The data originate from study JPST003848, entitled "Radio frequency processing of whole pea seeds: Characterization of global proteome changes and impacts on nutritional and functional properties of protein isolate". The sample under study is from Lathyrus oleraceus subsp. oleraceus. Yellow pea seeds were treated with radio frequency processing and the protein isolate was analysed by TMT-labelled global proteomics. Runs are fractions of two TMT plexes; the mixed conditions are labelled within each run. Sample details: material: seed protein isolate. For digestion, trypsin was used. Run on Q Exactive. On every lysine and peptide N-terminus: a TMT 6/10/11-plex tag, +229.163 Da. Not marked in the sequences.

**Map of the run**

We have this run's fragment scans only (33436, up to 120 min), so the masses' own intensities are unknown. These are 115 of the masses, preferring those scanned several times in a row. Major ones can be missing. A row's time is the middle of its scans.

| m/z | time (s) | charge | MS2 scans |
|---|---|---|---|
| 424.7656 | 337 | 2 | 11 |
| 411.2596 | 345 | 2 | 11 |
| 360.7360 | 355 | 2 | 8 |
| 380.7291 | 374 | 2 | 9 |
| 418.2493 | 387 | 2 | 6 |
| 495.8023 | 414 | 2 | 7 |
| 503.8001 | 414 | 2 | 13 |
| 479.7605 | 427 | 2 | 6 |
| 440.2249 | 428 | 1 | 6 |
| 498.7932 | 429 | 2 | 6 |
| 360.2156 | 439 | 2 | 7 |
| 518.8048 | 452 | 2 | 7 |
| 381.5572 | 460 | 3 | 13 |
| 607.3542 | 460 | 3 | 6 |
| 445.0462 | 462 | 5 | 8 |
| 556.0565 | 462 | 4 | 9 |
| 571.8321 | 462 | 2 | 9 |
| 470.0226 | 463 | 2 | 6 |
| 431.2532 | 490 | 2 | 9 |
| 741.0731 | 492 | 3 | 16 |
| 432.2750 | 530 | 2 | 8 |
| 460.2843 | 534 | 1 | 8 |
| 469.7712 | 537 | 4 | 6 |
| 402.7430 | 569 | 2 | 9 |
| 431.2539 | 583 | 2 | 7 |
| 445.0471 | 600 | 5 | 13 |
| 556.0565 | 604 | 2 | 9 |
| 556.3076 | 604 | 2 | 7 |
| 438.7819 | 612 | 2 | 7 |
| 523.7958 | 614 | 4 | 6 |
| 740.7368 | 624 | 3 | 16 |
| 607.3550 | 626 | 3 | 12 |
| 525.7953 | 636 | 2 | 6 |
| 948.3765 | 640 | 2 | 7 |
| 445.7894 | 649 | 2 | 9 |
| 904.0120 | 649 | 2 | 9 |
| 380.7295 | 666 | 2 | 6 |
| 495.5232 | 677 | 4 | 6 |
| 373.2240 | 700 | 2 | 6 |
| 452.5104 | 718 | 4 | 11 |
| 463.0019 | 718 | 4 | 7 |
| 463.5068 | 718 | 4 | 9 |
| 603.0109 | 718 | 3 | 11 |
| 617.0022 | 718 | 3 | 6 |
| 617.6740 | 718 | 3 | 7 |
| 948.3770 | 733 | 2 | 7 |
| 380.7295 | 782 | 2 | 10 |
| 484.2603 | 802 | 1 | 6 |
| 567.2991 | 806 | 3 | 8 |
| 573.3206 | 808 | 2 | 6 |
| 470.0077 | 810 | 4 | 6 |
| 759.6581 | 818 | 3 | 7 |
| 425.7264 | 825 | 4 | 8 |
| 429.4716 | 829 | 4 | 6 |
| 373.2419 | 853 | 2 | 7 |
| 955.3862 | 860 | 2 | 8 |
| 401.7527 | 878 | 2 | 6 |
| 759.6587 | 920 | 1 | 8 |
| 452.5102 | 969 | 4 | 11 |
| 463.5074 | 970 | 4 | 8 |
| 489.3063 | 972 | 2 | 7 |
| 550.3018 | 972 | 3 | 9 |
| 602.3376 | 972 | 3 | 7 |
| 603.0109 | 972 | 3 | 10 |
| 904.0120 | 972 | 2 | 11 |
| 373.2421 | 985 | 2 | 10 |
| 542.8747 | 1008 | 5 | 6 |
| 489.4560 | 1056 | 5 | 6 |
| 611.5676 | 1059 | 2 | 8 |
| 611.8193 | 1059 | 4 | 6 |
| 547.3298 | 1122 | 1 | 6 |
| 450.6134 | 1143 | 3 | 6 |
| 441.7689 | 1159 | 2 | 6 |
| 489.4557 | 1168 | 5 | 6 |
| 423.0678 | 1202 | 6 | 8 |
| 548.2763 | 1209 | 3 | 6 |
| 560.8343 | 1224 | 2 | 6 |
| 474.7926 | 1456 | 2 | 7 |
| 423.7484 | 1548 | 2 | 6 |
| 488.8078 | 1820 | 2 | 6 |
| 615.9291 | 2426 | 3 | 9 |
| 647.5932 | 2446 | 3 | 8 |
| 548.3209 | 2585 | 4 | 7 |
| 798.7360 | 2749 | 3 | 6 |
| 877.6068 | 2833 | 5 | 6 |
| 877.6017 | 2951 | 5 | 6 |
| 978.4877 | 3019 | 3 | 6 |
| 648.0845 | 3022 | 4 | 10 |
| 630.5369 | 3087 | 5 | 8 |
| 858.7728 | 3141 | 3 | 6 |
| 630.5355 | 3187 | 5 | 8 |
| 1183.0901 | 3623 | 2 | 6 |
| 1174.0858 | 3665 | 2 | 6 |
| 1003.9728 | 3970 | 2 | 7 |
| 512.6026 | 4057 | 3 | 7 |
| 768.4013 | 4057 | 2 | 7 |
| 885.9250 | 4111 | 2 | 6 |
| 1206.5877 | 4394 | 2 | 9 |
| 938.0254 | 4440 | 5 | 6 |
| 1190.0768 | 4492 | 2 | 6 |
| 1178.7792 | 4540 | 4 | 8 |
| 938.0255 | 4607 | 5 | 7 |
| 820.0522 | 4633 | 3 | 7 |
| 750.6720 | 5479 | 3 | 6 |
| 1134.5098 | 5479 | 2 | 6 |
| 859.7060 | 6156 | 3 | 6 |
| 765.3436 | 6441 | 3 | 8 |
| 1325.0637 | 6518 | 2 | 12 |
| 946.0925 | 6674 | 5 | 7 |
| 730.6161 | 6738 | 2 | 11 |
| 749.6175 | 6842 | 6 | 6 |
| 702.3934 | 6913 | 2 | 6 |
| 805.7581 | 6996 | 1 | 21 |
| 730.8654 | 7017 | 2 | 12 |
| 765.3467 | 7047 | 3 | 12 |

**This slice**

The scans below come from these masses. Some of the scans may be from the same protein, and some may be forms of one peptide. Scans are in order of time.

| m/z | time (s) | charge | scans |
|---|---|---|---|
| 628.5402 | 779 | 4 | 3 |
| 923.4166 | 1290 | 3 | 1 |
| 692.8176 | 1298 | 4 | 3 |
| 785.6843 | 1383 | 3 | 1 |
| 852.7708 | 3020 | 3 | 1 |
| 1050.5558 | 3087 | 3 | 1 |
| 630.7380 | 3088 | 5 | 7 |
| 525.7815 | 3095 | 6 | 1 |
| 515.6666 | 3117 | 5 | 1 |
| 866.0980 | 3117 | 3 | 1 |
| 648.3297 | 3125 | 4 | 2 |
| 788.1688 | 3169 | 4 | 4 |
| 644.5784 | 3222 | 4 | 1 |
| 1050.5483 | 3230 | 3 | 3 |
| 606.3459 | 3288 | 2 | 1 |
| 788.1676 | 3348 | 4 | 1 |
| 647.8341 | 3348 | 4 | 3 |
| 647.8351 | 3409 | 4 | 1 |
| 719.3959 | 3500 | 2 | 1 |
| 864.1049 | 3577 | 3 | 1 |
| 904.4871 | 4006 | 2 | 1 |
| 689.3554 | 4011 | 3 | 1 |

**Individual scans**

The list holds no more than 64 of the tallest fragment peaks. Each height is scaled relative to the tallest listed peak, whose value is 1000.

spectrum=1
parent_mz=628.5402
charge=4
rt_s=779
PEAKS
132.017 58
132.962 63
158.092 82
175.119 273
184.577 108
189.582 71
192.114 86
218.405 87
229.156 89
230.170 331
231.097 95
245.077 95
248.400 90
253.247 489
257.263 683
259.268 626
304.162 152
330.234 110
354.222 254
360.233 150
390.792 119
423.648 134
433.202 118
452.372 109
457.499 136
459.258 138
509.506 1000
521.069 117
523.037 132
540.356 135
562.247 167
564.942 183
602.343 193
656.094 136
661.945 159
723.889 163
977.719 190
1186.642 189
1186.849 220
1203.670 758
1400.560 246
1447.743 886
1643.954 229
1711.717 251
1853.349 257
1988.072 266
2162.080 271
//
Marked peaks:
- 158.092: y1-NH3
- 175.119: y1
- 230.170: intact tag
- 304.162: y2
- 433.202: y3
- 562.247: y4
- 602.343: b3
- 1186.642: b6-NH3
- 1203.670: b6
- 1447.743: b8
Peptide call: RSEKEDEDEDEEEEER [90%]

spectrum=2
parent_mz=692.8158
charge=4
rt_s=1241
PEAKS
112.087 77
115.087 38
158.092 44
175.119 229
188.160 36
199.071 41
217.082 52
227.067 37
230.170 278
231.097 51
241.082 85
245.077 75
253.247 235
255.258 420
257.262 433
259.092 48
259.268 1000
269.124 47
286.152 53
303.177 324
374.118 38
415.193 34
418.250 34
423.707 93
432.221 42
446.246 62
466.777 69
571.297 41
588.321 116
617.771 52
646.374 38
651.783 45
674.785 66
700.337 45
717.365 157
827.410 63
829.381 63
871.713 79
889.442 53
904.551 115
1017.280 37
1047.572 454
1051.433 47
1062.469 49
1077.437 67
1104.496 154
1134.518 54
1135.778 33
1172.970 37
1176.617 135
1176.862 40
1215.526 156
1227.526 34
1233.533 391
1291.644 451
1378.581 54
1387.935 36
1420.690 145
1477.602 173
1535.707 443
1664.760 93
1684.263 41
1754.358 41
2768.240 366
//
Marked peaks:
- 112.087: R-NH3 immonium
- 158.092: y1-NH3
- 175.119: y1
- 217.082: int(ED-CO)
- 227.067: int(ED-H2O)
- 230.170: intact tag
- 231.097: int(EE-CO)
- 241.082: int(EE-H2O)
- 245.077: int(ED)
- 259.092: int(EE)
- 286.152: y2-NH3
- 303.177: y2
- 374.118: int(EDE)
- 415.193: y3-NH3
- 418.250: a2
- 423.707: y6++
- 432.221: y3
- 446.246: b2
- 466.777: b4++
- 571.297: y4-NH3
- 588.321: y4
- 674.785: y10++
- 700.337: y5-NH3
- 717.365: y5
- 829.381: y6-NH3
- 1047.572: b5
- 1104.496: y8
- 1176.617: b6
- 1215.526: y9-H2O
- 1233.533: y9
- 1291.644: b7
- 1420.690: b8
- 1477.602: y11
- 1535.707: b9
- 1664.760: b10
- 2768.240: prec
Peptide call: SEKEDEDEDEEEEEREQR [99%]

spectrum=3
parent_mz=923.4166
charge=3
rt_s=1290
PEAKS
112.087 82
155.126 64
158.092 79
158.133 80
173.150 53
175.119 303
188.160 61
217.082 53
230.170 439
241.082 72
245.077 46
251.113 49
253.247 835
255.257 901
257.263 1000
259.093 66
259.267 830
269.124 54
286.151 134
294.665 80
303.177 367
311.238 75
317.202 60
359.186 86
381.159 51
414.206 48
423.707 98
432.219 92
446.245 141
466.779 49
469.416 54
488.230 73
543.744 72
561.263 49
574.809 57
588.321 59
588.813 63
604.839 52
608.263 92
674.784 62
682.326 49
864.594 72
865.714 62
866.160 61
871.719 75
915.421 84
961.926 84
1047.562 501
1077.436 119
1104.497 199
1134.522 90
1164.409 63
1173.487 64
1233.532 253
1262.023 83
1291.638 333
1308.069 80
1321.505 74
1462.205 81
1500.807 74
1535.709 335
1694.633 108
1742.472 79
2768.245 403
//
Same neutral mass as scan 2, at another charge. Shared peaks include scan 2's y1, y2, y3, y4, y6++, y8, y9 and y10++.
Marked peaks:
- 112.087: R-NH3 immonium
- 158.092: y1-NH3
- 175.119: y1
- 230.170: intact tag
- 286.151: y2-NH3
- 294.665: y4++
- 303.177: y2
- 317.202: b1
- 359.186: y5++
- 414.206: y3-H2O
- 423.707: y6++
- 432.219: y3
- 446.245: b2
- 466.779: b4++
- 488.230: y7++
- 543.744: y8-H2O++
- 588.321: y4
- 588.813: b6++
- 608.263: y9-H2O++
- 674.784: y10++
- 961.926: b12++
- 1047.562: b5
- 1104.497: y8
- 1233.532: y9
- 1291.638: b7
- 1535.709: b9
- 2768.245: prec
Peptide call: SEKEDEDEDEEEEEREQR [99%]

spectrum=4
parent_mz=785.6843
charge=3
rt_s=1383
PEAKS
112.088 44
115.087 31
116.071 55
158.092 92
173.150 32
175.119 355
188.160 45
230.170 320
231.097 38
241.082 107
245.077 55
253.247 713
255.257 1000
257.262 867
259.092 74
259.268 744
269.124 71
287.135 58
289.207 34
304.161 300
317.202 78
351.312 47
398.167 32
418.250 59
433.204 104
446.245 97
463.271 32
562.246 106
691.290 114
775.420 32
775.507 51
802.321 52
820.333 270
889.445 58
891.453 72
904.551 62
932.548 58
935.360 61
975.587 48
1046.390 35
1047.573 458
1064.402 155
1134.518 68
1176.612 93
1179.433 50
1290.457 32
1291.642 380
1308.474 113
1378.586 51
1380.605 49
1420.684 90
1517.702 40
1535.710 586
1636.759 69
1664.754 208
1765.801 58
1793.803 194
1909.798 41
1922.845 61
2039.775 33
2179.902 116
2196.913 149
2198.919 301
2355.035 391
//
Compared with scan 1, the neutral mass is about 156.10 Da lighter. The peaks in common include scan 1's y1, y2, y3 and y4. Moved by the same mass: that scan's b3 to 446.245 (b2 here), b6 to 1047.573 (b5 here), b8 to 1291.642 (b7 here).
Marked peaks:
- 112.088: R-NH3 immonium
- 158.092: y1-NH3
- 175.119: y1
- 230.170: intact tag
- 231.097: int(EE-CO)
- 241.082: int(EE-H2O)
- 245.077: int(ED)
- 259.092: int(EE)
- 287.135: y2-NH3
- 289.207: a1
- 304.161: y2
- 317.202: b1
- 418.250: a2
- 433.204: y3
- 446.245: b2
- 562.246: y4
- 691.290: y5
- 775.507: a3
- 802.321: y6-H2O
- 820.333: y6
- 904.551: a4
- 932.548: b4
- 935.360: y7
- 1046.390: y8-H2O
- 1047.573: b5
- 1064.402: y8
- 1176.612: b6
- 1179.433: y9
- 1290.457: y10-H2O
- 1291.642: b7
- 1308.474: y10
- 1420.684: b8
- 1517.702: b9-H2O
- 1535.710: b9
- 1636.759: a10
- 1664.754: b10
- 1765.801: a11
- 1793.803: b11
- 1909.798: y13
- 1922.845: b12
- 2355.035: prec
Peptide call: SEKEDEDEDEEEEER [99%]

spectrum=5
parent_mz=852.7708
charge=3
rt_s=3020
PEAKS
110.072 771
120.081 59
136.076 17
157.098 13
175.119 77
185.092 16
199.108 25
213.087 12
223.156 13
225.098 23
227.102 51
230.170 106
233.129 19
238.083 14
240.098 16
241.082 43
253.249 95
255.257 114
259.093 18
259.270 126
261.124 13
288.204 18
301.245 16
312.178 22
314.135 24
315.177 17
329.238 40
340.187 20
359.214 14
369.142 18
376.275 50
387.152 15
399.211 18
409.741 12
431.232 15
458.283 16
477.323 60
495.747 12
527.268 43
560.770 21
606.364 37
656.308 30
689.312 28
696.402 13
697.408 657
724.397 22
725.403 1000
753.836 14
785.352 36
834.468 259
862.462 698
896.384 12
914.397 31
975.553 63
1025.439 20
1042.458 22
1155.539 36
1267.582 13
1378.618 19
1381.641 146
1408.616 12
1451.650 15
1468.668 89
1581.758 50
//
Marked peaks:
- 110.072: H immonium
- 157.098: int(SP-CO)
- 175.119: y1
- 185.092: int(SP)
- 199.108: int(PE-CO)
- 225.098: int(SH)
- 227.102: int(PE)
- 230.170: intact tag
- 241.082: int(EE-H2O)
- 259.093: int(EE)
- 301.245: a1
- 312.178: y2
- 314.135: int(SPE)
- 329.238: b1
- 340.187: int(PEL)
- 369.142: int(QEE-H2O)
- 387.152: int(QEE)
- 399.211: y3
- 458.283: b2
- 527.268: y4
- 656.308: y5
- 697.408: a5
- 725.403: b5
- 785.352: y6
- 834.468: a6
- 862.462: b6
- 896.384: y7-H2O
- 914.397: y7
- 975.553: b7
- 1025.439: y8-NH3
- 1042.458: y8
- 1155.539: y9
- 1381.641: y11
- 1451.650: y12-NH3
- 1468.668: y12
- 1581.758: y13
Peptide call: VED(-18.01)GLHIISPELQEEEQSHR [85%] / other [15%]

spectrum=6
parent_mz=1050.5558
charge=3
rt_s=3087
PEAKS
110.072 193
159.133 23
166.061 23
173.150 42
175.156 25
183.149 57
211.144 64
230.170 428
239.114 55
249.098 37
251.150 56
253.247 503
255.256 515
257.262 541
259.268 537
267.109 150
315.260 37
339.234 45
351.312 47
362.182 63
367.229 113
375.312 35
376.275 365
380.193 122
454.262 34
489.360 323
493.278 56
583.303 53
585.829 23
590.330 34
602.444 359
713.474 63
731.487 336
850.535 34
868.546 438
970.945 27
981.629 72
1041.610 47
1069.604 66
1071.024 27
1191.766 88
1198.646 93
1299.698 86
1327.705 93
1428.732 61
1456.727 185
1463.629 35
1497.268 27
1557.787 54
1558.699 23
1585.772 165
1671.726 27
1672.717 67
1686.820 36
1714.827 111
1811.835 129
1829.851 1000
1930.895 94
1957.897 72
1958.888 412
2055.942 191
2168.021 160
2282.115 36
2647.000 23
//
Marked peaks:
- 110.072: H immonium
- 183.149: int(PL-CO)
- 211.144: int(PL)
- 230.170: intact tag
- 239.114: int(HE-CO)
- 249.098: int(HE-H2O)
- 251.150: int(IH)
- 267.109: int(HE)
- 339.234: a1
- 362.182: int(IHE-H2O)
- 367.229: b1
- 376.275: y1
- 380.193: int(IHE)
- 454.262: b2
- 489.360: y2
- 493.278: int(LIHE)
- 583.303: b3
- 590.330: int(PLIHE)
- 602.444: y3
- 713.474: y4-H2O
- 731.487: y4
- 850.535: y5-H2O
- 868.546: y5
- 970.945: b12-H2O++
- 981.629: y6
- 1041.610: a5
- 1069.604: b5
- 1191.766: y8
- 1198.646: b6
- 1428.732: a8
- 1456.727: b8
- 1557.787: a9
- 1585.772: b9
- 1686.820: a10
- 1714.827: b10
- 1811.835: b11-H2O
- 1829.851: b11
- 1930.895: a12
- 1958.888: b12
- 2055.942: b13
- 2282.115: b15
Peptide call: HSEKEEEEEEDEPLIHEIIK [99%]

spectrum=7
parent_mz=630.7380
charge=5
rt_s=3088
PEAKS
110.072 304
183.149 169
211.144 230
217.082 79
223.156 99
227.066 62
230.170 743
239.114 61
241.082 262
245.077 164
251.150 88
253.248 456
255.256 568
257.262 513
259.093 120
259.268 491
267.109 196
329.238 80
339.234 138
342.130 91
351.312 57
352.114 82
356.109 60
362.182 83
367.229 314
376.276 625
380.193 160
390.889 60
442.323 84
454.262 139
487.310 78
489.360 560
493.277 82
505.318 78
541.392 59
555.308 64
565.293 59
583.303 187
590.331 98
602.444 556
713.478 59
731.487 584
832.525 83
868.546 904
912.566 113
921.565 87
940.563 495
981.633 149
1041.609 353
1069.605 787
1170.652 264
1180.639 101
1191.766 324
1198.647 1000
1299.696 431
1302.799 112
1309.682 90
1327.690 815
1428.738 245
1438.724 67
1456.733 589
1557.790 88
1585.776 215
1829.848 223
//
The same neutral mass as scan 6, in a different charge state and at about the same time. Shared peaks include that scan's b11, y1, y2, y3, y4, y5, y6 and y8.
Marked peaks:
- 110.072: H immonium
- 183.149: int(PL-CO)
- 211.144: int(PL)
- 217.082: int(SE)
- 223.156: int(IH-CO)
- 227.066: int(ED-H2O)
- 230.170: intact tag
- 239.114: int(HE-CO)
- 241.082: int(EE-H2O)
- 245.077: int(ED)
- 251.150: int(IH)
- 259.093: int(EE)
- 267.109: int(HE)
- 339.234: a1
- 342.130: int(DEP)
- 362.182: int(IHE-H2O)
- 367.229: b1
- 376.276: y1
- 380.193: int(IHE)
- 454.262: b2
- 487.310: int(EK)
- 489.360: y2
- 493.277: int(LIHE)
- 555.308: a3
- 565.293: b3-H2O
- 583.303: b3
- 590.331: int(PLIHE)
- 602.444: y3
- 713.478: y4-H2O
- 731.487: y4
- 868.546: y5
- 912.566: a4
- 940.563: b4
- 981.633: y6
- 1041.609: a5
- 1069.605: b5
- 1170.652: a6
- 1180.639: b6-H2O
- 1191.766: y8
- 1198.647: b6
- 1299.696: a7
- 1302.799: y9-H2O
- 1309.682: b7-H2O
- 1327.690: b7
- 1428.738: a8
- 1438.724: b8-H2O
- 1456.733: b8
- 1557.790: a9
- 1585.776: b9
- 1829.848: b11
Peptide call: HSEKEEEEEEDEPLIHEIIK [99%]

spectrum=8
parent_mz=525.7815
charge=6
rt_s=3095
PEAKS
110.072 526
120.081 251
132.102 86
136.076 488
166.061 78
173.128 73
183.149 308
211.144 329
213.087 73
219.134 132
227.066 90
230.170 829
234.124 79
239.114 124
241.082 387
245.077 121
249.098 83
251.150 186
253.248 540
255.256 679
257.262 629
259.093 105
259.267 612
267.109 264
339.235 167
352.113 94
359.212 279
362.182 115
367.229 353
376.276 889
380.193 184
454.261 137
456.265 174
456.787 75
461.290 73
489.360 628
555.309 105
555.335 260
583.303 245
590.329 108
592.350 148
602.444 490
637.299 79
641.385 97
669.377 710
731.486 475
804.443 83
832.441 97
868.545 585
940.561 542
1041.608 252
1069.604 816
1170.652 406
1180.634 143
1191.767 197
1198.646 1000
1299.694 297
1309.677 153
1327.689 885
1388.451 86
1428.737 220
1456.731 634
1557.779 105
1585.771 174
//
Same neutral mass as scan 6, in a different charge state and at about the same time. The peaks in common include scan 6's b8, b9, y1, y2, y3, y4, y5 and y8.
Marked peaks:
- 110.072: H immonium
- 183.149: int(PL-CO)
- 211.144: int(PL)
- 227.066: int(ED-H2O)
- 230.170: intact tag
- 239.114: int(HE-CO)
- 241.082: int(EE-H2O)
- 245.077: int(ED)
- 249.098: int(HE-H2O)
- 251.150: int(IH)
- 259.093: int(EE)
- 267.109: int(HE)
- 339.235: a1
- 362.182: int(IHE-H2O)
- 367.229: b1
- 376.276: y1
- 380.193: int(IHE)
- 454.261: b2
- 461.290: int(PLIH)
- 489.360: y2
- 555.309: a3
- 583.303: b3
- 590.329: int(PLIHE)
- 602.444: y3
- 731.486: y4
- 868.545: y5
- 940.561: b4
- 1041.608: a5
- 1069.604: b5
- 1170.652: a6
- 1180.634: b6-H2O
- 1191.767: y8
- 1198.646: b6
- 1299.694: a7
- 1309.677: b7-H2O
- 1327.689: b7
- 1428.737: a8
- 1456.731: b8
- 1557.779: a9
- 1585.771: b9
Peptide call: HSEKEEEEEEDEPLIHEIIK [99%]

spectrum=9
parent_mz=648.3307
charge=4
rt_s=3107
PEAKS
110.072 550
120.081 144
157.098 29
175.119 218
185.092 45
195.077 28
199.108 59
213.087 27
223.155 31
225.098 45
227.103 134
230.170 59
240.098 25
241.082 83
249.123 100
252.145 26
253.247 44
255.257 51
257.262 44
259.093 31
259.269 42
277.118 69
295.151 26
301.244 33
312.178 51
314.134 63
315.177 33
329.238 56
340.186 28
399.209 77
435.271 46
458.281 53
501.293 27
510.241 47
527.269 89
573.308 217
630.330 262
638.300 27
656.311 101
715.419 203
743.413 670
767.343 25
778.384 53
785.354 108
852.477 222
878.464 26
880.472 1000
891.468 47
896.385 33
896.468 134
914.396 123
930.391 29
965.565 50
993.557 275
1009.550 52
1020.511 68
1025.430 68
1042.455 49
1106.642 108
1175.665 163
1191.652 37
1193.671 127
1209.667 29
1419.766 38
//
Marked peaks: none
Peptide call: none found

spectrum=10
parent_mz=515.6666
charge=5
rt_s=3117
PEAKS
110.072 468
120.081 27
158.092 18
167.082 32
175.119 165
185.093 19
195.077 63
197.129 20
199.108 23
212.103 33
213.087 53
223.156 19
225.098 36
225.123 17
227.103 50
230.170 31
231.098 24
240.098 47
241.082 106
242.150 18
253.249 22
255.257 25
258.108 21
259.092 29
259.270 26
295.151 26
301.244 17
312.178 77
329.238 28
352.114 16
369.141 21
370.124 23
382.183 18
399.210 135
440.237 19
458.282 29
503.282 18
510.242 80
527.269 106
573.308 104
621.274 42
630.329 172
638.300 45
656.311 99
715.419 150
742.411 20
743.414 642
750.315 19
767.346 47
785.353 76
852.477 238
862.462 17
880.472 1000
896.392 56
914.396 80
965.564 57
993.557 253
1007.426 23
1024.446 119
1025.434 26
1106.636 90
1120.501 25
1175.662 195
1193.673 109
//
Relative to scan 5, the neutral mass is about 18.01 Da heavier. Recurring here: that scan's b2, y1, y2, y3, y4, y5, y6 and y7. Moved by the same mass: that scan's b5 to 743.414, b6 to 880.472, b7 to 993.557.
Marked peaks:
- 110.072: H immonium
- 158.092: y1-NH3
- 167.082: int(SP-H2O)
- 175.119: y1
- 185.093: int(SP)
- 199.108: int(PE-CO)
- 225.098: int(SH)
- 227.103: int(PE)
- 230.170: intact tag
- 231.098: int(EE-CO)
- 240.098: int(QE-H2O)
- 241.082: int(EE-H2O)
- 242.150: int(LQ)
- 258.108: int(QE)
- 259.092: int(EE)
- 295.151: y2-NH3
- 301.244: a1
- 312.178: y2
- 329.238: b1
- 382.183: y3-NH3
- 399.210: y3
- 458.282: b2
- 510.242: y4-NH3
- 527.269: y4
- 573.308: b3
- 630.329: b4
- 638.300: y5-H2O
- 656.311: y5
- 715.419: a5
- 743.414: b5
- 767.346: y6-H2O
- 785.353: y6
- 852.477: a6
- 862.462: b6-H2O
- 880.472: b6
- 896.392: y7-H2O
- 914.396: y7
- 965.564: a7
- 993.557: b7
- 1024.446: y8-H2O
- 1025.434: y8-NH3
- 1106.636: b8
- 1175.662: b9-H2O
- 1193.673: b9
Peptide call: VEDGLHIISPELQEEEQSHR [99%]

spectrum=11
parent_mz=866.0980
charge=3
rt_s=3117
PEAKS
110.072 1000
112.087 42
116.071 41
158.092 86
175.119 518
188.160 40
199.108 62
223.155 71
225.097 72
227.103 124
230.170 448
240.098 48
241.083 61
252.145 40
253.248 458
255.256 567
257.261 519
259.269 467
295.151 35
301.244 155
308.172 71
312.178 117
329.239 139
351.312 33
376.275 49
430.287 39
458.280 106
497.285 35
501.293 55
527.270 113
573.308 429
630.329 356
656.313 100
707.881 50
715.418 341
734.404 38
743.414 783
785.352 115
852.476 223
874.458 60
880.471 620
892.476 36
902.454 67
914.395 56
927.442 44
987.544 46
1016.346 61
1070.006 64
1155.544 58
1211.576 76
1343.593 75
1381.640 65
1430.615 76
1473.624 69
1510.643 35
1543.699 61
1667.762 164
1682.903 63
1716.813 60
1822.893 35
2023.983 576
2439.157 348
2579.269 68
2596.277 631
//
Compared with scan 10, the neutral mass is about 21.98 Da heavier. Shared peaks include scan 10's b5, b6, y1, y2, y4, y5, y6 and y7.
Marked peaks:
- 110.072: H immonium
- 112.087: R-NH3 immonium
- 158.092: y1-NH3
- 175.119: y1
- 225.097: int(SH)
- 230.170: intact tag
- 295.151: y2-NH3
- 301.244: a1
- 308.172: int(GLH)
- 312.178: y2
- 329.239: b1
- 430.287: a2
- 458.280: b2
- 497.285: b7++
- 527.270: y4
- 573.308: b3
- 630.329: b4
- 656.313: y5
- 715.418: a5
- 743.414: b5
- 785.352: y6
- 852.476: a6
- 880.471: b6
- 914.395: y7
- 927.442: y15++
- 1070.006: y18++
- 1155.544: y9
- 1473.624: y12-NH3
- 1682.903: b13
- 1716.813: y14
- 2023.983: y17
- 2596.277: prec
Peptide call: VEDGLHIISPELQEEEQSHR with a sodium ion in place of a proton (+21.982 Da); the site is not settled [90%]

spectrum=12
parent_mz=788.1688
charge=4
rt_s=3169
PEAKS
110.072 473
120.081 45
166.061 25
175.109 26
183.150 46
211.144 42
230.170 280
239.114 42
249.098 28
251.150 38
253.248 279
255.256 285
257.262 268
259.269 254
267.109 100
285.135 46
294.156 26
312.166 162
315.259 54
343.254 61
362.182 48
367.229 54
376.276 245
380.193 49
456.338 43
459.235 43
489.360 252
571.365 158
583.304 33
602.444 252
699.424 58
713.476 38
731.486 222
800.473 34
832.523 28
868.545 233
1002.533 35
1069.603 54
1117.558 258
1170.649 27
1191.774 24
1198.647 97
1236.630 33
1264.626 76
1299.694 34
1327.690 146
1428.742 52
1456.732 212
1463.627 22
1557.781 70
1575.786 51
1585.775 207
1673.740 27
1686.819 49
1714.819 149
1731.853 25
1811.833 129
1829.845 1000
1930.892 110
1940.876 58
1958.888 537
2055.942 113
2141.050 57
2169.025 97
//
The same neutral mass as scan 6, at another charge. Recurring here: that scan's b12, b13, y1, y2, y3, y4, y5 and y8.
Marked peaks:
- 110.072: H immonium
- 183.150: int(PL-CO)
- 211.144: int(PL)
- 230.170: intact tag
- 239.114: int(HE-CO)
- 249.098: int(HE-H2O)
- 251.150: int(IH)
- 267.109: int(HE)
- 362.182: int(IHE-H2O)
- 367.229: b1
- 376.276: y1
- 380.193: int(IHE)
- 489.360: y2
- 583.304: b3
- 602.444: y3
- 713.476: y4-H2O
- 731.486: y4
- 868.545: y5
- 1069.603: b5
- 1170.649: a6
- 1191.774: y8
- 1198.647: b6
- 1299.694: a7
- 1327.690: b7
- 1428.742: a8
- 1456.732: b8
- 1557.781: a9
- 1585.775: b9
- 1686.819: a10
- 1714.819: b10
- 1811.833: b11-H2O
- 1829.845: b11
- 1930.892: a12
- 1940.876: b12-H2O
- 1958.888: b12
- 2055.942: b13
- 2169.025: b14
Peptide call: HSEKEEEEEEDEPLIHEIIK [99%]

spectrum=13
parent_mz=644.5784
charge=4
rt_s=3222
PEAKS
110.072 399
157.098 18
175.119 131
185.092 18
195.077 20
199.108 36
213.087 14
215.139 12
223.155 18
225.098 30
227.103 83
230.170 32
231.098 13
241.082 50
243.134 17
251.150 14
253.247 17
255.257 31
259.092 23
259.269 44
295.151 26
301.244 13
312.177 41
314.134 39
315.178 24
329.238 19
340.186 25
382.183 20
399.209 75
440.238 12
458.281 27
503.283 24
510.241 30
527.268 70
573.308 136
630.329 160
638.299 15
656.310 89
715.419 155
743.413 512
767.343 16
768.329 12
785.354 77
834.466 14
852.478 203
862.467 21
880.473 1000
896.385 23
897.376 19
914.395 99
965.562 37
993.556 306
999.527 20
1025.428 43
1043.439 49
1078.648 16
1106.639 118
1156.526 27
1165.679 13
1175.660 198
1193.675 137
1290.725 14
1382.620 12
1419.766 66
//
Compared with scan 10, this peptide measures about 0.99 Da heavier. The peaks in common include that scan's b9, y1, y2, y3, y4, y5, y6 and y7.
Marked peaks:
- 110.072: H immonium
- 157.098: int(SP-CO)
- 175.119: y1
- 185.092: int(SP)
- 199.108: int(PE-CO)
- 215.139: int(EL-CO)
- 223.155: int(LH-CO)
- 225.098: int(SH)
- 227.103: int(PE)
- 230.170: intact tag
- 231.098: int(Q(+0.98)E-CO)
- 241.082: int(Q(+0.98)E-H2O)
- 243.134: int(EL)
- 251.150: int(LH)
- 259.092: int(Q(+0.98)E)
- 295.151: y2-NH3
- 301.244: a1
- 312.177: y2
- 314.134: int(SPE)
- 329.238: b1
- 340.186: int(PEL)
- 382.183: y3-NH3
- 399.209: y3
- 458.281: b2
- 510.241: y4-NH3
- 527.268: y4
- 573.308: b3
- 630.329: b4
- 638.299: y5-H2O
- 656.310: y5
- 715.419: a5
- 743.413: b5
- 767.343: y6-H2O
- 768.329: y6-NH3
- 785.354: y6
- 852.478: a6
- 862.467: b6-H2O
- 880.473: b6
- 896.385: y7-H2O
- 897.376: y7-NH3
- 914.395: y7
- 965.562: a7
- 993.556: b7
- 1025.428: y8-H2O
- 1043.439: y8
- 1078.648: a8
- 1106.639: b8
- 1156.526: y9
- 1165.679: a9
- 1175.660: b9-H2O
- 1193.675: b9
- 1290.725: b10
- 1382.620: y11
- 1419.766: b11
Peptide call: VEDGLHIISPELQ(+0.98)EEEQSHR [99%]

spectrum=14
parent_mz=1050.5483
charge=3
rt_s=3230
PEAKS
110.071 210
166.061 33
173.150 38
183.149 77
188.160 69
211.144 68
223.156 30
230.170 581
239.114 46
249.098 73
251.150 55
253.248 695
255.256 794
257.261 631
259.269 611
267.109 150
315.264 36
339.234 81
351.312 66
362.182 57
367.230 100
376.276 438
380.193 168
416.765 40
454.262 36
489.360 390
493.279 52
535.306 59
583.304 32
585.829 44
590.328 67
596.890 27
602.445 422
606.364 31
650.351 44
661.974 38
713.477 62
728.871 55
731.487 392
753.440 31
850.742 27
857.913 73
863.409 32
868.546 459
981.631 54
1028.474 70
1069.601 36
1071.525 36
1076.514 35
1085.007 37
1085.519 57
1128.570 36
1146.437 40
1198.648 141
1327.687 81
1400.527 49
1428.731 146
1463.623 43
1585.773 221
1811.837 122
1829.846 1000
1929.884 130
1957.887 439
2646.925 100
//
The same neutral mass as scan 8, in a different charge state, but 2 min later. The peaks in common include that scan's b6, b7, b9, y1, y2, y3, y4 and y5.
Marked peaks:
- 110.071: H immonium
- 183.149: int(PL-CO)
- 211.144: int(PL)
- 223.156: int(IH-CO)
- 230.170: intact tag
- 239.114: int(HE-CO)
- 249.098: int(HE-H2O)
- 251.150: int(IH)
- 267.109: int(HE)
- 339.234: a1
- 362.182: int(IHE-H2O)
- 367.230: b1
- 376.276: y1
- 380.193: int(IHE)
- 454.262: b2
- 489.360: y2
- 493.279: int(LIHE)
- 535.306: b5++
- 583.304: b3
- 590.328: int(PLIHE)
- 602.445: y3
- 713.477: y4-H2O
- 728.871: b8++
- 731.487: y4
- 857.913: b10++
- 868.546: y5
- 981.631: y6
- 1028.474: b13++
- 1069.601: b5
- 1085.007: b14++
- 1198.648: b6
- 1327.687: b7
- 1585.773: b9
- 1811.837: b11-H2O
- 1829.846: b11
Peptide call: HSEKEEEEEEDEPLIHEIIK [90%]

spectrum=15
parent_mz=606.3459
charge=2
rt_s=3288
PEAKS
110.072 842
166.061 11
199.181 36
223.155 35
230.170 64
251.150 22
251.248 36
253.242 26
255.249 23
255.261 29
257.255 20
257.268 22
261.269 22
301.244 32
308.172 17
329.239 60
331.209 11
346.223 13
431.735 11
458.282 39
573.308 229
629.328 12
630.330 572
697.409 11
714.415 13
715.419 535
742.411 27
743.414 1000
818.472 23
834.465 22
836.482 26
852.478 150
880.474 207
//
Against scan 10, this peptide measures about 1362.62 Da lighter. The peaks in common include that scan's b1, b2, b3, b4, b5 and b6.
Marked peaks:
- 110.072: H immonium
- 223.155: int(LH-CO)
- 230.170: intact tag
- 251.150: int(LH)
- 301.244: a1
- 308.172: int(GLH)
- 329.239: b1
- 431.735: b6-H2O++
- 458.282: b2
- 573.308: b3
- 630.330: b4
- 715.419: a5
- 743.414: b5
- 852.478: a6
- 880.474: b6
Peptide call: VEDGLHIIS [95%]

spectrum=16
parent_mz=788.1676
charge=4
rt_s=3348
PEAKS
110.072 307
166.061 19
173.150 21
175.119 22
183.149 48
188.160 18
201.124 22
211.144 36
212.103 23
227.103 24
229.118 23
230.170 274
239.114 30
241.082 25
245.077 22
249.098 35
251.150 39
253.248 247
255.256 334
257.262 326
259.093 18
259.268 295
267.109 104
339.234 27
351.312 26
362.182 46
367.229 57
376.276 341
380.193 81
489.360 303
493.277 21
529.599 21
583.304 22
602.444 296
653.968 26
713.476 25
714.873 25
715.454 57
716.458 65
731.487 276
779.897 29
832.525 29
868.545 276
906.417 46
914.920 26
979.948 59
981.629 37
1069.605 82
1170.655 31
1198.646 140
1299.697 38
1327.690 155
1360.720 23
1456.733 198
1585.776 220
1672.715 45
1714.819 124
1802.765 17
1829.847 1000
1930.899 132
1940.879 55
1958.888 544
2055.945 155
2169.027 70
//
Same neutral mass as scan 8, at another charge, but 4 min later. Recurring here: that scan's b7, b8, b9, y1, y2, y3, y4 and y5.
Marked peaks:
- 110.072: H immonium
- 183.149: int(PL-CO)
- 211.144: int(PL)
- 227.103: int(EP)
- 230.170: intact tag
- 239.114: int(HE-CO)
- 241.082: int(EE-H2O)
- 245.077: int(ED)
- 249.098: int(HE-H2O)
- 251.150: int(IH)
- 259.093: int(EE)
- 267.109: int(HE)
- 339.234: a1
- 362.182: int(IHE-H2O)
- 367.229: b1
- 376.276: y1
- 380.193: int(IHE)
- 489.360: y2
- 493.277: int(LIHE)
- 583.304: b3
- 602.444: y3
- 713.476: y4-H2O
- 731.487: y4
- 868.545: y5
- 906.417: b11-H2O++
- 979.948: b12++
- 981.629: y6
- 1069.605: b5
- 1170.655: a6
- 1198.646: b6
- 1299.697: a7
- 1327.690: b7
- 1456.733: b8
- 1585.776: b9
- 1714.819: b10
- 1829.847: b11
- 1930.899: a12
- 1940.879: b12-H2O
- 1958.888: b12
- 2055.945: b13
- 2169.027: b14
Peptide call: HSEKEEEEEEDEPLIHEIIK [99%]

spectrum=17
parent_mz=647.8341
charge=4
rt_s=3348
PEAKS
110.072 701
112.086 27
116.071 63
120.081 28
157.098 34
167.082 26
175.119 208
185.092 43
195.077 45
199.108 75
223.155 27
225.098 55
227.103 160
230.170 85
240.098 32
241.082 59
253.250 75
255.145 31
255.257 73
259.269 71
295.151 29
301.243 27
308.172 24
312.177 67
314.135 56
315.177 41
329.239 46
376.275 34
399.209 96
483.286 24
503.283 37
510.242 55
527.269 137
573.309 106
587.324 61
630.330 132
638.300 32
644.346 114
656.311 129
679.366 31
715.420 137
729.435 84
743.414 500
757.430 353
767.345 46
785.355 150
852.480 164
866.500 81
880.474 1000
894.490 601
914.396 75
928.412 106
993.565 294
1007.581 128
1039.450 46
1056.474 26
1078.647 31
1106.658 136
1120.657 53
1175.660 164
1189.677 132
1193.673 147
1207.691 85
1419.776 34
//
Marked peaks: none
Peptide call: none found

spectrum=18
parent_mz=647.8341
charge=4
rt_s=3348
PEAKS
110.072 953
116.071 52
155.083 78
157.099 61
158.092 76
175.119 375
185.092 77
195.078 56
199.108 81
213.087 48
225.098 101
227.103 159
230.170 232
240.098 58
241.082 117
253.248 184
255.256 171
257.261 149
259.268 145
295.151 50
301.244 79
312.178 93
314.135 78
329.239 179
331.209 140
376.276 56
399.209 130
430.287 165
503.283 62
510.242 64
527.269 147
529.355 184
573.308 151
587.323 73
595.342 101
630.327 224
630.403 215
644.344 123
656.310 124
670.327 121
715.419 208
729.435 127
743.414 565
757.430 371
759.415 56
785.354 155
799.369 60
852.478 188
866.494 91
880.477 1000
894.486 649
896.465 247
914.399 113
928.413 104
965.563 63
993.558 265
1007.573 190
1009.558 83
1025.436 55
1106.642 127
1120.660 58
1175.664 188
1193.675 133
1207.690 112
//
Against scan 10, this peptide measures about 14.01 Da heavier. The peaks in common include scan 10's b9, y1, y2, y3, y4, y5, y6 and y7.
Marked peaks:
- 110.072: H immonium
- 157.099: int(SP-CO)
- 158.092: y1-NH3
- 175.119: y1
- 185.092: int(SP)
- 225.098: int(SH)
- 230.170: intact tag
- 295.151: y2-NH3
- 301.244: a1
- 312.178: y2
- 329.239: b1
- 399.209: y3
- 430.287: a2
- 510.242: y4-NH3
- 527.269: y4
- 573.308: b3
- 630.327: b4
- 656.310: y5
- 715.419: a5
- 743.414: b5
- 785.354: y6
- 852.478: a6
- 880.477: b6
- 914.399: y7
- 965.563: a7
- 993.558: b7
- 1025.436: y8-NH3
- 1106.642: b8
- 1175.664: b9-H2O
- 1193.675: b9
Peptide call: VEDGLHIISPE(+14.02)LQEEEQSHR [60%] / VEDGLHIISPELQE(+14.02)EEQSHR [10%] / VEDGLHIISPELQEEE(+14.02)QSHR [5%] / VED(+14.02)GLHIISPELQEEEQSHR [5%] / other [20%]
The doubt is over which residue is modified.

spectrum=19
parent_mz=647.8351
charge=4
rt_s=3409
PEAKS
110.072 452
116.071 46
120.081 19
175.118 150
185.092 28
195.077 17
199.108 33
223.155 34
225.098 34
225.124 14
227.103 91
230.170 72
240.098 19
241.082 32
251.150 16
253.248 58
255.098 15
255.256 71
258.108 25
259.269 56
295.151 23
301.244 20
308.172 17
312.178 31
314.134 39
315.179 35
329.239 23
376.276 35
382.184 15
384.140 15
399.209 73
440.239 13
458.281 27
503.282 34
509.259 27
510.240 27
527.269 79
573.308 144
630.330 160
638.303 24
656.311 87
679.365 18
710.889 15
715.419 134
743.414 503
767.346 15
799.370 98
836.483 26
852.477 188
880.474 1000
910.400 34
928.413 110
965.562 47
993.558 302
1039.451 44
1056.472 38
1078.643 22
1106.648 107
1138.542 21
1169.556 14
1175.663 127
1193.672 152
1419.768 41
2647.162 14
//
Compared with scan 10, this peptide measures about 14.01 Da heavier. Recurring here: that scan's b7, b8, b9, y1, y2, y3, y4 and y5. Moved by the same mass: that scan's y6 to 799.370, y7 to 928.413.
Marked peaks:
- 110.072: H immonium
- 175.118: y1
- 185.092: int(SP)
- 199.108: int(PE-CO)
- 223.155: int(LH-CO)
- 225.098: int(SH)
- 227.103: int(PE)
- 230.170: intact tag
- 240.098: int(QE-H2O)
- 251.150: int(LH)
- 258.108: int(QE)
- 295.151: y2-NH3
- 301.244: a1
- 308.172: int(GLH)
- 312.178: y2
- 314.134: int(SPE)
- 329.239: b1
- 382.184: y3-NH3
- 399.209: y3
- 458.281: b2
- 509.259: y4-H2O
- 510.240: y4-NH3
- 527.269: y4
- 573.308: b3
- 630.330: b4
- 638.303: y5-H2O
- 656.311: y5
- 715.419: a5
- 743.414: b5
- 799.370: y6
- 852.477: a6
- 880.474: b6
- 910.400: y7-H2O
- 928.413: y7
- 965.562: a7
- 993.558: b7
- 1039.451: y8-NH3
- 1056.472: y8
- 1078.643: a8
- 1106.648: b8
- 1169.556: y9
- 1175.663: b9-H2O
- 1193.672: b9
- 1419.768: b11
Peptide call: VEDGLHIISPELQEE(+14.02)EQSHR [75%] / VEDGLHIISPELQE(+14.02)EEQSHR [15%]
The doubt is over which residue is modified.

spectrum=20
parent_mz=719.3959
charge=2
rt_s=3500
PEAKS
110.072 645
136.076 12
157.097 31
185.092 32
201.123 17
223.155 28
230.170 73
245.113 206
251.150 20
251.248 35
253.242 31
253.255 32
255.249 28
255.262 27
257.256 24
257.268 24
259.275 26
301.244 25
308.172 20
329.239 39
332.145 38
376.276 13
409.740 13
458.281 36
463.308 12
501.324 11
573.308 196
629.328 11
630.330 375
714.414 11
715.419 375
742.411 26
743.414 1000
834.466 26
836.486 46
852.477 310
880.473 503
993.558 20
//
Against scan 15, this peptide measures about 226.10 Da heavier. The peaks in common include that scan's b1, b2, b3, b4, b5 and b6.
Marked peaks:
- 110.072: H immonium
- 157.097: int(SP-CO)
- 185.092: int(SP)
- 201.123: int(IS)
- 223.155: int(LH-CO)
- 230.170: intact tag
- 245.113: y2
- 251.150: int(LH)
- 301.244: a1
- 308.172: int(GLH)
- 329.239: b1
- 332.145: y3
- 458.281: b2
- 573.308: b3
- 630.330: b4
- 715.419: a5
- 743.414: b5
- 852.477: a6
- 880.473: b6
- 993.558: b7
Peptide call: VEDGLHIISPE [99%]

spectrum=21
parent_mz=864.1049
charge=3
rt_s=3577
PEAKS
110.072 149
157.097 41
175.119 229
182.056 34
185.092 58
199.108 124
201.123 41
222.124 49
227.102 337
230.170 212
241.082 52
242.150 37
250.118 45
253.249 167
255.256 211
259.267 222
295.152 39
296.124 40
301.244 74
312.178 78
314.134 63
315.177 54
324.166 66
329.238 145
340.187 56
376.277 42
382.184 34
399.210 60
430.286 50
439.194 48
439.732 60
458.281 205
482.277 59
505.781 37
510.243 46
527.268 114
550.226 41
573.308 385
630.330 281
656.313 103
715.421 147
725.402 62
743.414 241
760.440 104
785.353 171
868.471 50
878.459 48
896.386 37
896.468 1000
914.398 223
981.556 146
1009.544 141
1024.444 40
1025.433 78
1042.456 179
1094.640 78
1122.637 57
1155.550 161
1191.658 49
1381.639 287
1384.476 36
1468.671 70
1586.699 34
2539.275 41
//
Against scan 10, this peptide measures about 16.00 Da heavier. The peaks in common include that scan's b5, y1, y2, y3, y4, y5, y6 and y7. Shifted by that mass: scan 10's b6 to 896.468, b7 to 1009.544, b8 to 1122.637.
Marked peaks:
- 110.072: H immonium
- 157.097: int(SP-CO)
- 175.119: y1
- 185.092: int(SP)
- 199.108: int(PE-CO)
- 201.123: int(IS)
- 227.102: int(PE)
- 230.170: intact tag
- 242.150: int(LQ)
- 295.152: y2-NH3
- 296.124: int(SPE-H2O)
- 301.244: a1
- 312.178: y2
- 314.134: int(SPE)
- 324.166: int(GLH(+15.99))
- 329.238: b1
- 340.187: int(PEL)
- 382.184: y3-NH3
- 399.210: y3
- 430.286: a2
- 439.194: int(DGLH(+15.99))
- 439.732: b6-H2O++
- 458.281: b2
- 510.243: y4-NH3
- 527.268: y4
- 573.308: b3
- 630.330: b4
- 656.313: y5
- 715.421: a5
- 725.402: b5-H2O
- 743.414: b5
- 785.353: y6
- 868.471: a6
- 878.459: b6-H2O
- 896.386: y7-H2O
- 896.468: b6
- 914.398: y7
- 981.556: a7
- 1009.544: b7
- 1024.444: y8-H2O
- 1025.433: y8-NH3
- 1042.456: y8
- 1094.640: a8
- 1122.637: b8
- 1191.658: b9-H2O
- 1381.639: y11
- 1468.671: y12
Peptide call: VEDGLH(+15.99)IISPELQEEEQSHR [90%]

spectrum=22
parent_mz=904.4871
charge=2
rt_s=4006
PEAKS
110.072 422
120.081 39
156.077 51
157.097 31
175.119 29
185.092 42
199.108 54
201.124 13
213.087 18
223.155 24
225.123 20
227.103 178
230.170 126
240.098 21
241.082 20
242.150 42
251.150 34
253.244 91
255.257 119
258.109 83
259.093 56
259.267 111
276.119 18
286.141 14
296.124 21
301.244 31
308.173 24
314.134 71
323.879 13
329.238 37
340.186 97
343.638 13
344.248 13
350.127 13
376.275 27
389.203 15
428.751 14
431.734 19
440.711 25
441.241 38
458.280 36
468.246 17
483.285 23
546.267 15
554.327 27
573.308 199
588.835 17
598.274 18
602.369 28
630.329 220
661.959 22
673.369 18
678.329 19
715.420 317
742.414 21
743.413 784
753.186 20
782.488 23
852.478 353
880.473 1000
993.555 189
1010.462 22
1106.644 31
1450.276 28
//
Against scan 20, this peptide measures about 370.18 Da heavier. The peaks in common include scan 20's b1, b2, b3, b4, b5, b6 and b7.
Marked peaks:
- 110.072: H immonium
- 157.097: int(SP-CO)
- 185.092: int(SP)
- 199.108: int(PE-CO)
- 201.124: int(IS)
- 223.155: int(LH-CO)
- 227.103: int(PE)
- 230.170: intact tag
- 242.150: int(LQ)
- 251.150: int(LH)
- 258.109: y2-H2O
- 259.093: y2-NH3
- 276.119: y2
- 286.141: int(DGL)
- 296.124: int(SPE-H2O)
- 301.244: a1
- 308.173: int(GLH)
- 314.134: int(SPE)
- 329.238: b1
- 340.186: int(PEL)
- 389.203: y3
- 458.280: b2
- 468.246: int(PELQ)
- 573.308: b3
- 598.274: y5-NH3
- 630.329: b4
- 715.420: a5
- 743.413: b5
- 852.478: a6
- 880.473: b6
- 993.555: b7
- 1106.644: b8
Peptide call: VEDGLHIISPELQE [99%]

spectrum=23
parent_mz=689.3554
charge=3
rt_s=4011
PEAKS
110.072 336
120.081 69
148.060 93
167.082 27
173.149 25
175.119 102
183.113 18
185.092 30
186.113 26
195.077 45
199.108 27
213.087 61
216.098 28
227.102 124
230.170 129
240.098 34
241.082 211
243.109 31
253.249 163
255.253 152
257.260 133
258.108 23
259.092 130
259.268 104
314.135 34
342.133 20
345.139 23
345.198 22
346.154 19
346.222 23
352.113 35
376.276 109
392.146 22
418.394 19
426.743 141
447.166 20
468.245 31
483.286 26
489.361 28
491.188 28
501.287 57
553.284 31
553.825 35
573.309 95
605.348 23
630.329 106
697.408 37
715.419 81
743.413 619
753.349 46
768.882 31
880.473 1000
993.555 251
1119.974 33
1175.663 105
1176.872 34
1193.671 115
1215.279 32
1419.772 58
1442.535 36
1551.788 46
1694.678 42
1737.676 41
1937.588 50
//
Against scan 22, the neutral mass is about 258.08 Da heavier. The peaks in common include that scan's b3, b4, b5, b6 and b7.
Marked peaks:
- 110.072: H immonium
- 148.060: y1
- 167.082: int(SP-H2O)
- 185.092: int(SP)
- 199.108: int(PE-CO)
- 227.102: int(PE)
- 230.170: intact tag
- 240.098: int(QE-H2O)
- 258.108: int(QE)
- 259.092: y2-H2O
- 314.135: int(SPE)
- 468.245: int(PELQ)
- 553.825: b8++
- 573.309: b3
- 630.329: b4
- 715.419: a5
- 743.413: b5
- 880.473: b6
- 993.555: b7
- 1175.663: b9-H2O
- 1193.671: b9
- 1419.772: b11
Peptide call: VEDGLHIISPELQEEE [99%]

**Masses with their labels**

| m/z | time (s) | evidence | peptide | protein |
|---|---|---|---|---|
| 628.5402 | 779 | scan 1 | RSEKEDEDEDEEEEER | Cupin type-1 domain-containing protein (A0A9D4W4Y0) |
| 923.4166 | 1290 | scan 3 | SEKEDEDEDEEEEEREQR | Cupin type-1 domain-containing protein (A0A9D4W4Y0) |
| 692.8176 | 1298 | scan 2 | SEKEDEDEDEEEEEREQR | Cupin type-1 domain-containing protein (A0A9D4W4Y0) |
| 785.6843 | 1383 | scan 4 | SEKEDEDEDEEEEER | Cupin type-1 domain-containing protein (A0A9D4W4Y0) |
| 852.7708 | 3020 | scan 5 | VED(-18.01)GLHIISPELQEEEQSHR | Cupin type-1 domain-containing protein (A0A9D4W4Y0) |
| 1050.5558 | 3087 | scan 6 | HSEKEEEEEEDEPLIHEIIK | Cupin type-1 domain-containing protein (A0A9D4W4Y0) |
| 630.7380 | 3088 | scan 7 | HSEKEEEEEEDEPLIHEIIK | Cupin type-1 domain-containing protein (A0A9D4W4Y0) |
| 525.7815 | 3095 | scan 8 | HSEKEEEEEEDEPLIHEIIK | Cupin type-1 domain-containing protein (A0A9D4W4Y0) |
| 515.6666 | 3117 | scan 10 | VEDGLHIISPELQEEEQSHR | Cupin type-1 domain-containing protein (A0A9D4W4Y0) |
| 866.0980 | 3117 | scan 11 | VEDGLHIISPELQEEEQSHR + a sodium ion in place of a proton (+21.982 Da) (site open) | Cupin type-1 domain-containing protein (A0A9D4W4Y0) |
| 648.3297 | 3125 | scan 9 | no label | - |
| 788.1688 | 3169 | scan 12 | HSEKEEEEEEDEPLIHEIIK | Cupin type-1 domain-containing protein (A0A9D4W4Y0) |
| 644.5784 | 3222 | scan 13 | VEDGLHIISPELQ(+0.98)EEEQSHR | Cupin type-1 domain-containing protein (A0A9D4W4Y0) |
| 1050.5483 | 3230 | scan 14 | HSEKEEEEEEDEPLIHEIIK | Cupin type-1 domain-containing protein (A0A9D4W4Y0) |
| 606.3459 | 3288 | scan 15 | VEDGLHIIS | Cupin type-1 domain-containing protein (A0A9D4W4Y0) |
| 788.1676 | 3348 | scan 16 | HSEKEEEEEEDEPLIHEIIK | Cupin type-1 domain-containing protein (A0A9D4W4Y0) |
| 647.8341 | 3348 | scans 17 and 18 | VEDGLHIISPE(+14.02)LQEEEQSHR (uncertain) | Cupin type-1 domain-containing protein (A0A9D4W4Y0), if the peptide is right |
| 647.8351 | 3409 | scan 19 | VEDGLHIISPELQEE(+14.02)EQSHR (site uncertain) | Cupin type-1 domain-containing protein (A0A9D4W4Y0) |
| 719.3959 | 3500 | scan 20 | VEDGLHIISPE | Cupin type-1 domain-containing protein (A0A9D4W4Y0) |
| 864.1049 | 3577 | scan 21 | VEDGLH(+15.99)IISPELQEEEQSHR | Cupin type-1 domain-containing protein (A0A9D4W4Y0) |
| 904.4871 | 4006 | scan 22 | VEDGLHIISPELQE | Cupin type-1 domain-containing protein (A0A9D4W4Y0) |
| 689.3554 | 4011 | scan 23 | VEDGLHIISPELQEEE | Cupin type-1 domain-containing protein (A0A9D4W4Y0) |

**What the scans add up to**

- Scans 1, 2, 3, 4, 5, 6, 7, 8, 10, 11, 12, 13, 14, 15, 16, 19, 20, 21, 22 and 23: 9 peptides of Cupin type-1 domain-containing protein (KIW84_061704, A0A9D4W4Y0). These scans cover residues 272-291, 308-326 and 330-349 of its 572 residues. Scan 18 may belong here too.